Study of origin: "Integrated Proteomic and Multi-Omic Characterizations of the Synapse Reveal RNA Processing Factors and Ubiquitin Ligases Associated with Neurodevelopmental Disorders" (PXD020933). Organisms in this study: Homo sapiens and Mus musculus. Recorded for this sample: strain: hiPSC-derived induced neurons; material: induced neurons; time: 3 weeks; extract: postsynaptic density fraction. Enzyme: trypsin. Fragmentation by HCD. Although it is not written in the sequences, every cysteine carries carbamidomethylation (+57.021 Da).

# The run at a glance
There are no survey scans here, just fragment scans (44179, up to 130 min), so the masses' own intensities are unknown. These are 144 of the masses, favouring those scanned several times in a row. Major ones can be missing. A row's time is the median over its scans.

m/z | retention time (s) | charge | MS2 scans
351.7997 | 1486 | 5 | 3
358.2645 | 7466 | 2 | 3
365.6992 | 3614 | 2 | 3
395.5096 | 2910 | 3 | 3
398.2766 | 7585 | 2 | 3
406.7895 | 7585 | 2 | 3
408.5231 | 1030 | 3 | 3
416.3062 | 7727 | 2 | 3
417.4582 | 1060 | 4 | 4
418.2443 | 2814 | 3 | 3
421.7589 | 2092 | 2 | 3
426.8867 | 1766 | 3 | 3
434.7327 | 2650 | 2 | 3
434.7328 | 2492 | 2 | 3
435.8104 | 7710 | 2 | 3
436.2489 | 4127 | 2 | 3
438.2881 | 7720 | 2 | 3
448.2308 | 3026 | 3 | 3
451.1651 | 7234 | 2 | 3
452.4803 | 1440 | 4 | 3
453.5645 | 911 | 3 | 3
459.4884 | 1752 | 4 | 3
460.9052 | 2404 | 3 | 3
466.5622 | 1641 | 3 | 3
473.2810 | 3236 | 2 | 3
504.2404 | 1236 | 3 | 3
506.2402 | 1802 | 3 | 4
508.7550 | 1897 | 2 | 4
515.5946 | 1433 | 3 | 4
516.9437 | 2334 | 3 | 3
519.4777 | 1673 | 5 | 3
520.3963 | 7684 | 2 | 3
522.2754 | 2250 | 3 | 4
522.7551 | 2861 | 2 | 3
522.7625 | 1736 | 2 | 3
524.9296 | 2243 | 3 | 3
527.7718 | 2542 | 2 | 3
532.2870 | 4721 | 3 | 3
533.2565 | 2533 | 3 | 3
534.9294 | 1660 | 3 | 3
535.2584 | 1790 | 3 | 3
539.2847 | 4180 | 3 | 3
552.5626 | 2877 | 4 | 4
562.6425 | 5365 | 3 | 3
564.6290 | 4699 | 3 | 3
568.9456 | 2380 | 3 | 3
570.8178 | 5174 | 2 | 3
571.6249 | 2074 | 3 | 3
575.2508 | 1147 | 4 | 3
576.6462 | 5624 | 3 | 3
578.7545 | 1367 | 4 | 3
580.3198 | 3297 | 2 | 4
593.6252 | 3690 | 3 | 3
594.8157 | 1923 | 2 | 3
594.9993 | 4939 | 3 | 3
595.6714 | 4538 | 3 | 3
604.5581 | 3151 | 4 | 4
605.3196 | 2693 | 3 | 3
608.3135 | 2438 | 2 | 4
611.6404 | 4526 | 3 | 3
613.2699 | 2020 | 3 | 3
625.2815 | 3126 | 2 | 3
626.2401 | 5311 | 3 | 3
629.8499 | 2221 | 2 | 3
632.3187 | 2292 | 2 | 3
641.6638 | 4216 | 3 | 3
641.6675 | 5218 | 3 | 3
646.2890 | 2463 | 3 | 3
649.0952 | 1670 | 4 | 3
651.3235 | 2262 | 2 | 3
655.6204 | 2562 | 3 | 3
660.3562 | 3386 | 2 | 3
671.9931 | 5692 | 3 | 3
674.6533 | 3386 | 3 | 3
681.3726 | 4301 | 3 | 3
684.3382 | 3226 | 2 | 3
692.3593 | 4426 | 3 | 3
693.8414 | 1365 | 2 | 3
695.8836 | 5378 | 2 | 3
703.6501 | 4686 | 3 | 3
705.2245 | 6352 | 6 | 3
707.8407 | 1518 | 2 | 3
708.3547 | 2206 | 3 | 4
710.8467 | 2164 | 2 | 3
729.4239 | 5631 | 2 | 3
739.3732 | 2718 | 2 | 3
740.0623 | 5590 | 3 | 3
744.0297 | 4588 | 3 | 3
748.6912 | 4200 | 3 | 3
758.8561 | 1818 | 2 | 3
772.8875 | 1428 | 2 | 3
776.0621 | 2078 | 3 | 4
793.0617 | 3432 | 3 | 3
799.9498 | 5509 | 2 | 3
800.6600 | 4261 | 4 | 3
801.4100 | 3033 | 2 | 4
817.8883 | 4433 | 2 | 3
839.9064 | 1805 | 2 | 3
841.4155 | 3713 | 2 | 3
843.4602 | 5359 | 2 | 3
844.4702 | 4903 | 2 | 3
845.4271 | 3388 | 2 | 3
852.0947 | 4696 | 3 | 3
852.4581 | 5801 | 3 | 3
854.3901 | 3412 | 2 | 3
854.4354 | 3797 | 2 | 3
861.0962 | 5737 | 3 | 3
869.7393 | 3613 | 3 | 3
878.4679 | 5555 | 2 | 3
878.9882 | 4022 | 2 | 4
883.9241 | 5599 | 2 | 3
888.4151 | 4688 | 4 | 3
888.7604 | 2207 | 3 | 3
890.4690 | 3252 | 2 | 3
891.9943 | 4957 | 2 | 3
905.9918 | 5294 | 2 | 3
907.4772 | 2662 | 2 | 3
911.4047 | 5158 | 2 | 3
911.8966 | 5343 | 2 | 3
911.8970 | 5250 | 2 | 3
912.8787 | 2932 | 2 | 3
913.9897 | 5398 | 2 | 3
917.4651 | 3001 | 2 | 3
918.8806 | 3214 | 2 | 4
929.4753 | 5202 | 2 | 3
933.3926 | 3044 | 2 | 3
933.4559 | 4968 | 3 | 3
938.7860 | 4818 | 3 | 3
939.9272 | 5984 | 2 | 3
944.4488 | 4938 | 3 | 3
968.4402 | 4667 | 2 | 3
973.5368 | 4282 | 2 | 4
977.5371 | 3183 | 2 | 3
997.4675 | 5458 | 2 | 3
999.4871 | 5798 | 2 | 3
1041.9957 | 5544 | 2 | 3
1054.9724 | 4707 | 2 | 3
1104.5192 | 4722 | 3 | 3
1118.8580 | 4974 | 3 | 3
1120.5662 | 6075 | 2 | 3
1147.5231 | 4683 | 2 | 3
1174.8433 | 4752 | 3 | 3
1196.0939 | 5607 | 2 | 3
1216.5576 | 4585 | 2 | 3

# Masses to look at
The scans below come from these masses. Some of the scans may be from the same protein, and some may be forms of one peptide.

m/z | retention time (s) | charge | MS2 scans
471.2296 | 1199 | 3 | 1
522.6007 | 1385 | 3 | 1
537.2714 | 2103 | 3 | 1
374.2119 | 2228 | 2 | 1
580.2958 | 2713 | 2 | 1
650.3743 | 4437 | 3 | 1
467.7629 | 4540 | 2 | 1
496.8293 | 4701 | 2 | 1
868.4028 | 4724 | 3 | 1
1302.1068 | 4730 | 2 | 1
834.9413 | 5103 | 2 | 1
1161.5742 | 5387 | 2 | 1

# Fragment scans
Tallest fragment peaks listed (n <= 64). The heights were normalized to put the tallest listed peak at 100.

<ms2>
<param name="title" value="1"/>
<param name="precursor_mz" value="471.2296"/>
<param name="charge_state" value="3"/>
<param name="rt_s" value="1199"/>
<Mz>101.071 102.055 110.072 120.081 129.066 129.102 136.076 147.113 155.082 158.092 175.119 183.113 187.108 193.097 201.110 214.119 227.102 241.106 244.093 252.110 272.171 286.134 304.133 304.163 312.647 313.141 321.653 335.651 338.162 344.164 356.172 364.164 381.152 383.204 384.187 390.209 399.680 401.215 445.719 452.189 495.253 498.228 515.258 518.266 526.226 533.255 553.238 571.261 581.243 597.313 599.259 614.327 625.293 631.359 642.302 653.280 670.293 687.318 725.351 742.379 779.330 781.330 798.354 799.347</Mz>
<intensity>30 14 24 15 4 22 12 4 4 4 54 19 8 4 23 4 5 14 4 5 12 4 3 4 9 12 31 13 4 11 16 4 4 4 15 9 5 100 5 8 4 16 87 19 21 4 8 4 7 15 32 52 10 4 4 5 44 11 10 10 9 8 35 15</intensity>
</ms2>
Best match: AFHNEAQVNPER 0.99
Assignments: 101.071 immonium Q, 102.055 immonium E, 110.072 immonium H, 120.081 immonium F, 158.092 y1-NH3, 175.119 y1, 201.110 y3 2+, 214.119 int VN, 227.102 int PE, 244.093 int NE, 252.110 int HN, 304.163 y2, 335.651 b6 2+, 338.162 b3-H2O, 356.172 b3, 381.152 int HNE, 383.204 y3-H2O, 384.187 y3-NH3, 399.680 b7 2+, 401.215 y3, 452.189 int HNEA, 498.228 y4-NH3, 515.258 y4, 571.261 a5, 581.243 b5-H2O, 599.259 b5, 614.327 y5, 642.302 a6, 670.293 b6, 725.351 y6-NH3, 742.379 y6, 781.330 b7-NH3, 798.354 b7

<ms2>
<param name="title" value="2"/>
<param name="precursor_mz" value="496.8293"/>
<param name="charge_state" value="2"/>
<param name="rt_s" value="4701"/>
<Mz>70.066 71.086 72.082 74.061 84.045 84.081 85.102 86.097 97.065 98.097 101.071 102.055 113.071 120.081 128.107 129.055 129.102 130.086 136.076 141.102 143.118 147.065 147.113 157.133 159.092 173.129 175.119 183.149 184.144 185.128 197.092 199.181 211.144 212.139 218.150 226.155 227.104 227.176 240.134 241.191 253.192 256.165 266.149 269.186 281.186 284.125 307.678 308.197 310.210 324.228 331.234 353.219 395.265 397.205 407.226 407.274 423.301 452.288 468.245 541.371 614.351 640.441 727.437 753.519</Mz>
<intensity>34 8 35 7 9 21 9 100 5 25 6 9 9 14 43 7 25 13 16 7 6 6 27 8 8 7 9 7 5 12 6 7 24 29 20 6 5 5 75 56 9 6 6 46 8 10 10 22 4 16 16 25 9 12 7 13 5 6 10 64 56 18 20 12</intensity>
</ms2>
Best match: [Delta:H(2)C(2)]-VNIVPILAK 0.45; [Delta:H(2)C(2)]-VNIVPLIAK 0.45
The I/L forms fit the peaks equally well.
Assignments (first sequence): 70.066 immonium P, 72.082 immonium V, 84.081 immonium K-NH3, 86.097 immonium L/I, 98.097 a1, 129.102 y1-H2O, 130.086 y1-NH3, 147.113 y1, 157.133 int LA-CO, 183.149 int PI-CO, 185.128 int LA, 199.181 int IL-CO, 211.144 int PI, 212.139 a2, 218.150 y2, 227.176 int IL, 240.134 b2, 310.210 int IVP, 324.228 int PIL, 331.234 y3, 353.219 b3, 395.265 int PILA, 452.288 b4, 541.371 y5, 640.441 y6, 753.519 y7

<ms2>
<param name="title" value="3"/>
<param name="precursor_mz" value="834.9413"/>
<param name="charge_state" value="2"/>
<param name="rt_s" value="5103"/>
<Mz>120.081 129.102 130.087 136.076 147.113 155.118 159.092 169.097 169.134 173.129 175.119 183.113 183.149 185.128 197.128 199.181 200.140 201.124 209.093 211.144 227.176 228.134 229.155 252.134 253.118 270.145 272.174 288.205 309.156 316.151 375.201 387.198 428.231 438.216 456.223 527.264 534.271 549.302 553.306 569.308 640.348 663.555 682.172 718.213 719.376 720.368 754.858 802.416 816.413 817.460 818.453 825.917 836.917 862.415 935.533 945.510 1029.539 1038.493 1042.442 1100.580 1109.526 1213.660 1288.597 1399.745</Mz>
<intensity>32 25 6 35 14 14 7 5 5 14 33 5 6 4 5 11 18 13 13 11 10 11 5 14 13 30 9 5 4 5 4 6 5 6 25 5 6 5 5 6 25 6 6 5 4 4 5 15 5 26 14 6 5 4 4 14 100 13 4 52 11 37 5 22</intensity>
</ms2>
Best match: [Delta:H(2)C(2)]-DKWLAPDGLIFPDR 0.85
Assignments: 120.081 immonium F, 159.092 immonium W, 169.097 int AP, 175.119 y1, 185.128 int LA, 199.181 int LI-CO, 227.176 int LI, 252.134 b2-H2O, 253.118 b2-NH3, 270.145 b2, 387.198 y3, 428.231 a3, 438.216 b3-H2O, 456.223 b3, 534.271 y4, 569.308 b4, 640.348 b5, 720.368 b6-NH3, 817.460 y7, 1029.539 y9, 1100.580 y10, 1213.660 y11, 1399.745 y12

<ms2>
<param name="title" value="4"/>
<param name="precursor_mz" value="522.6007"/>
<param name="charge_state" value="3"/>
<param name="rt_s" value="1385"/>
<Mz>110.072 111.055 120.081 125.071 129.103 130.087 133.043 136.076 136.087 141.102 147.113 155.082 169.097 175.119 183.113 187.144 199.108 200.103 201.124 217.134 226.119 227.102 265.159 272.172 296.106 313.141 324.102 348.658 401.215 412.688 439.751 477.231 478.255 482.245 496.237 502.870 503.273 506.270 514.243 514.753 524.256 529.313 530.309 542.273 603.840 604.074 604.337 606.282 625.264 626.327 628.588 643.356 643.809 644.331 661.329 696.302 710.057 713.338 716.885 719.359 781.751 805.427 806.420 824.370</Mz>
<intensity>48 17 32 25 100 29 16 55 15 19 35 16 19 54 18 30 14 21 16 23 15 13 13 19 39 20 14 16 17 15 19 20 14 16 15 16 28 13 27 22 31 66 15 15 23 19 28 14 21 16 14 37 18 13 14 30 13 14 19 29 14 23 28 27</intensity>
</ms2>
Best match: [Delta:H(2)C(2)]-AFHNEAQVNPERK 0.80
Assignments: 110.072 immonium H, 120.081 immonium F, 129.103 y1-H2O, 130.087 y1-NH3, 147.113 y1, 217.134 a2, 265.159 y4 2+, 313.141 b5 2+, 348.658 b6 2+, 412.688 b7 2+, 496.237 b4, 529.313 y4, 625.264 b5, 626.327 y5-NH3, 643.356 y5, 661.329 y11 2+, 696.302 b6, 824.370 b7

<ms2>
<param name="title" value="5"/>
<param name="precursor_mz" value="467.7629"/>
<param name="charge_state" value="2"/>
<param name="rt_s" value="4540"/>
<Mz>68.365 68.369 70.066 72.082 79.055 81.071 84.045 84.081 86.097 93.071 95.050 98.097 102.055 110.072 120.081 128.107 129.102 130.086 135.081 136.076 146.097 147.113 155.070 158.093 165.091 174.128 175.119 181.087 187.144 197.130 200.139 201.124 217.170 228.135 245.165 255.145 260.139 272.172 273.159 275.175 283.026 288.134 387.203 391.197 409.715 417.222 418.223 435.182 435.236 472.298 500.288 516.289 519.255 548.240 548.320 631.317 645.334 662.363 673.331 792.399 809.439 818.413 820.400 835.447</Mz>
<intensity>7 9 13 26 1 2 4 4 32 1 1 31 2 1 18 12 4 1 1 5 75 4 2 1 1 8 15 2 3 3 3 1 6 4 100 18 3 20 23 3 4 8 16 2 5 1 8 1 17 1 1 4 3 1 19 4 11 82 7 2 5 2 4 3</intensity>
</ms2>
Best match: [Delta:H(2)C(2)]-VFNLYPR 0.85
Assignments: 70.066 immonium P, 72.082 immonium V, 86.097 immonium L/I, 98.097 a1, 120.081 immonium F, 136.076 immonium Y, 158.093 y1-NH3, 175.119 y1, 200.139 int NL-CO, 228.135 int NL, 245.165 a2, 272.172 y2, 273.159 b2, 387.203 b3, 391.197 int NLY, 417.222 y3-H2O, 435.236 y3, 500.288 b4, 548.320 y4, 645.334 b5-H2O, 662.363 y5, 792.399 y6-NH3, 809.439 y6

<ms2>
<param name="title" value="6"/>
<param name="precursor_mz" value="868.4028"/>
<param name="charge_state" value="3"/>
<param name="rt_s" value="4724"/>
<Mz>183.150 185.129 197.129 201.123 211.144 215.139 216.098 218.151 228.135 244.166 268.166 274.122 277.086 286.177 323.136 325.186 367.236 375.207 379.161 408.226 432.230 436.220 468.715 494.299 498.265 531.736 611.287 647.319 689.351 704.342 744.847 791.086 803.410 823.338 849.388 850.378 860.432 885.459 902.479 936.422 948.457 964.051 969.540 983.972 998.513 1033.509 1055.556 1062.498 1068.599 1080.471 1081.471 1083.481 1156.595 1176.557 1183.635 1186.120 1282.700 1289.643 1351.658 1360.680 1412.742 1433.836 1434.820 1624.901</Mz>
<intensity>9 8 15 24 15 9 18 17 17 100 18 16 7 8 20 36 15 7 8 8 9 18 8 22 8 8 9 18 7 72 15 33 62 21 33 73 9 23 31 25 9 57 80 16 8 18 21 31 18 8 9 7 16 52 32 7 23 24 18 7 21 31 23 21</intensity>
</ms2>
Best match: SQMESM[Oxidation]LISGYALNCVVGSQGMPK 0.50; SQM[Oxidation]ESMLISGYALNCVVGSQGMPK 0.45
Localization is not certain.
Assignments (first sequence): 216.098 b2, 244.166 y2, 375.207 y3, 379.161 int SGYA, 432.230 y4, 647.319 y6, 704.342 y7, 803.410 y8, 823.338 b7, 885.459 y9-NH3, 902.479 y9, 936.422 b8, 1062.498 y10, 1080.471 b10, 1081.471 b10 isotope, 1176.557 y11, 1289.643 y12, 1360.680 y13

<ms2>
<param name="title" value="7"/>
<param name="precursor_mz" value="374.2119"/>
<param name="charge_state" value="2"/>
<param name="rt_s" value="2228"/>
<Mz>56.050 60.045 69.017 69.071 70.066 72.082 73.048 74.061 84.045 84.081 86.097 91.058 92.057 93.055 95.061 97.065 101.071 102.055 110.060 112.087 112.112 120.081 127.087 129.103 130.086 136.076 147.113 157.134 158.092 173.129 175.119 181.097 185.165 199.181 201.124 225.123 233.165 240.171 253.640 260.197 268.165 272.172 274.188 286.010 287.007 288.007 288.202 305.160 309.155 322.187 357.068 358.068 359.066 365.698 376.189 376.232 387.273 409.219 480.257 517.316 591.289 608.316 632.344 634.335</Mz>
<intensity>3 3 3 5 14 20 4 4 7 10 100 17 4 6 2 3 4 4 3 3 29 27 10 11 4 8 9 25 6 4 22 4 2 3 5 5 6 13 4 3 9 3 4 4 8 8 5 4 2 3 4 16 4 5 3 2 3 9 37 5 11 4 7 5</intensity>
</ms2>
Best match: PGLASFR 0.60
Assignments: 60.045 immonium S, 70.066 immonium P, 86.097 immonium L/I, 112.087 immonium R-NH3, 120.081 immonium F, 127.087 a2, 158.092 y1-NH3, 175.119 y1, 240.171 a3, 268.165 b3, 305.160 y2-NH3, 322.187 y2, 365.698 precursor-NH3 2+, 409.219 y3, 480.257 y4

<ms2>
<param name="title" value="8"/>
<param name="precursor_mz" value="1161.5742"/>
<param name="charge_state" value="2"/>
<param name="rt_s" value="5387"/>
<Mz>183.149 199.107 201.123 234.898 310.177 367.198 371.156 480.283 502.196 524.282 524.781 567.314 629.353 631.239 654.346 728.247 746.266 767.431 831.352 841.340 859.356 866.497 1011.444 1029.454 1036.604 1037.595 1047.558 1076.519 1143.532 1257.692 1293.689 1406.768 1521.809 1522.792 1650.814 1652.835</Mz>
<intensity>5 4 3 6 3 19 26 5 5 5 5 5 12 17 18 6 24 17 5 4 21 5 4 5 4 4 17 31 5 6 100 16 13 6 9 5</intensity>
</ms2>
Best match: AVPTGDMEDLPCGLVLSSIGYK 0.98
Assignments: 199.107 int PT, 201.123 int LS, 310.177 y2, 367.198 y3, 371.156 int PTGD, 480.283 y4, 502.196 int PTGDM, 567.314 y5, 631.239 int PTGDME, 654.346 y6, 767.431 y7, 866.497 y8, 1011.444 b10-H2O, 1029.454 b10, 1036.604 y10, 1076.519 y20 2+, 1293.689 y12, 1406.768 y13, 1521.809 y14

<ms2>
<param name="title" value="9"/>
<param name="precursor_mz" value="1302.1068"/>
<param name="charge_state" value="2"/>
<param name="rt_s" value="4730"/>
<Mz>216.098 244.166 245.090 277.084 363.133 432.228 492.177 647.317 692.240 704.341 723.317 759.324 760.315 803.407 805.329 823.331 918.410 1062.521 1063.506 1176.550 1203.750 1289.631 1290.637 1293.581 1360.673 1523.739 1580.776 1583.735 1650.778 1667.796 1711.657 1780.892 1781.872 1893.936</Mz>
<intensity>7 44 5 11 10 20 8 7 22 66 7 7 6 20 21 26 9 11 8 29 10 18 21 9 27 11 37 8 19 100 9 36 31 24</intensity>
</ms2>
Best match: SQM[Oxidation]ESMLISGYALNCVVGSQGMPK 0.99
Assignments: 216.098 b2, 244.166 y2, 277.084 int M[Oxidation]E, 363.133 b3, 432.228 y4, 492.177 b4, 647.317 y6, 692.240 b6-H2O, 704.341 y7, 803.407 y8, 805.329 b7-H2O, 823.331 b7, 918.410 b8-H2O, 1176.550 y11, 1289.631 y12, 1290.637 y12 isotope, 1293.581 precursor-NH3 2+, 1360.673 y13, 1523.739 y14, 1580.776 y15, 1650.778 y16-NH3, 1667.796 y16, 1780.892 y17

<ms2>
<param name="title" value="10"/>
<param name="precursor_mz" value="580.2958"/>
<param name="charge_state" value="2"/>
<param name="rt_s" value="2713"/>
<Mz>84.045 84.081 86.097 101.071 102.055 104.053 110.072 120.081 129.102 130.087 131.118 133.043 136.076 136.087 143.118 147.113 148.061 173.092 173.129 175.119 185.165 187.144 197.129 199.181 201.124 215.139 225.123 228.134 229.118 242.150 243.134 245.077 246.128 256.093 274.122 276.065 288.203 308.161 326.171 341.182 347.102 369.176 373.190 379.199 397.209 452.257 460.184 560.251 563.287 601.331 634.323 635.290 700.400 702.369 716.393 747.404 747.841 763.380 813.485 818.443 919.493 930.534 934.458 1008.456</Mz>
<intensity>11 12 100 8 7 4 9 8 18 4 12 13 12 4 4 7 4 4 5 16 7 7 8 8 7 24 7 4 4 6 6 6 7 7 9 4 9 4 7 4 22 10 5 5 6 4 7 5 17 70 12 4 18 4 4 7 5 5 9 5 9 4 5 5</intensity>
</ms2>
Best match: ADCLVPSEIR 0.99
Assignments: 84.045 immonium E-H2O, 86.097 immonium L/I, 102.055 immonium E, 133.043 immonium C(cam), 175.119 y1, 288.203 y2, 347.102 b3, 373.190 int CLV, 460.184 b4, 601.331 y5, 700.400 y6, 813.485 y7

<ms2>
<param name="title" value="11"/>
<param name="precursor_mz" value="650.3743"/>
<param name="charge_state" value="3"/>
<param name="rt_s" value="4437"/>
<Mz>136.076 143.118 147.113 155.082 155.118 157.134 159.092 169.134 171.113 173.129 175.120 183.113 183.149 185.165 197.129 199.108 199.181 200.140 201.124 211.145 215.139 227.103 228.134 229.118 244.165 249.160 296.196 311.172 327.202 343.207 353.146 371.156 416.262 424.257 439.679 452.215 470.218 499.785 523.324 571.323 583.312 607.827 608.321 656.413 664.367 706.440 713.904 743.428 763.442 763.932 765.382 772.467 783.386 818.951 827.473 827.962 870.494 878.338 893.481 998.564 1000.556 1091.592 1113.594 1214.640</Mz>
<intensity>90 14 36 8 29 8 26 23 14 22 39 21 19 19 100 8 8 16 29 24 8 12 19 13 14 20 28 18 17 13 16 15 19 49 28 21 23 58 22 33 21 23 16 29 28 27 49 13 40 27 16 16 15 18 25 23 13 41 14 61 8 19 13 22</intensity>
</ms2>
Best match: [Delta:H(2)C(2)]-LGVQVVITDPEKLDQIR 0.85
Assignments: 169.134 a2, 175.120 y1, 197.129 b2, 199.108 int PE-CO, 200.140 int VQ-CO, 201.124 int LD-CO, 215.139 int IT, 227.103 int PE, 228.134 int VQ, 229.118 int LD, 296.196 b3, 327.202 int VQV, 416.262 y3, 424.257 b4, 499.785 y8 2+, 523.324 b5, 583.312 int PEKLD, 607.827 y10 2+, 664.367 y11 2+, 713.904 y12 2+, 763.442 y13 2+, 772.467 y6, 818.951 y14-NH3 2+, 827.473 y14 2+, 998.564 y8, 1113.594 y9, 1214.640 y10

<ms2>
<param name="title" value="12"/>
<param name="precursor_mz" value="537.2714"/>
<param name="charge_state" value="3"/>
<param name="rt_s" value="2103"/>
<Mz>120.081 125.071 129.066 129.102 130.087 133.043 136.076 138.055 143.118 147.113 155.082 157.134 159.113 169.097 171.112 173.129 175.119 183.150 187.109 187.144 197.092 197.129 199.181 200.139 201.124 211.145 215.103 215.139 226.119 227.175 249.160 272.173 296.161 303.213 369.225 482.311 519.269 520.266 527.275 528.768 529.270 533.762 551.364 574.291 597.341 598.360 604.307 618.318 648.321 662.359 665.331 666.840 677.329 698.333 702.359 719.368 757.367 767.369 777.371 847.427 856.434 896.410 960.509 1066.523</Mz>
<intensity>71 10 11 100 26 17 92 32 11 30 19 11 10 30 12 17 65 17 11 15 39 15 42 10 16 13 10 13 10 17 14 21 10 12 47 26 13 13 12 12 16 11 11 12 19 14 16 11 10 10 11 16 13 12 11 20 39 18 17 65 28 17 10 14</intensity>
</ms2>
Best match: not identified

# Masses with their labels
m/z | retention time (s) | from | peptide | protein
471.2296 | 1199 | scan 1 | AFHNEAQVNPER | TCP1
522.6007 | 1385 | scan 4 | [Delta:H(2)C(2)]-AFHNEAQVNPERK (uncertain) | TCP1, if the peptide is right
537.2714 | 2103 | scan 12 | not assigned | -
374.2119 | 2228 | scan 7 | PGLASFR (uncertain) | -
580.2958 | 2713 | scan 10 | ADCLVPSEIR | SEPTIN5
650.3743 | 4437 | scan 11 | [Delta:H(2)C(2)]-LGVQVVITDPEKLDQIR | TCP1
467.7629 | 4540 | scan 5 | [Delta:H(2)C(2)]-VFNLYPR | DPYSL2
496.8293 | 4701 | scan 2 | [Delta:H(2)C(2)]-VNIVPILAK (I or L uncertain) | SEPTIN5 (or a close relative)
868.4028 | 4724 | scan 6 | SQMESM[Oxidation]LISGYALNCVVGSQGMPK (site uncertain) | TCP1
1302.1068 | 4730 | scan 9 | SQM[Oxidation]ESMLISGYALNCVVGSQGMPK | TCP1
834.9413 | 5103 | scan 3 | [Delta:H(2)C(2)]-DKWLAPDGLIFPDR | PRMT1
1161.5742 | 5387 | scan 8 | AVPTGDMEDLPCGLVLSSIGYK | FDXR

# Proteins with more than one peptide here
- Scans 1, 6, 9 and 11: 3 peptides of T-complex protein 1 subunit alpha (TCP1, P17987). These scans cover residues 204-227, 248-264 and 469-480 of its 556 residues. Scan 4 may belong here too.
- Scans 2 and 10: 2 peptides of Septin-5 (SEPTIN5, Q99719). These scans cover residues 182-200 of its 369 residues. 1 of the peptides could also come from a close relative.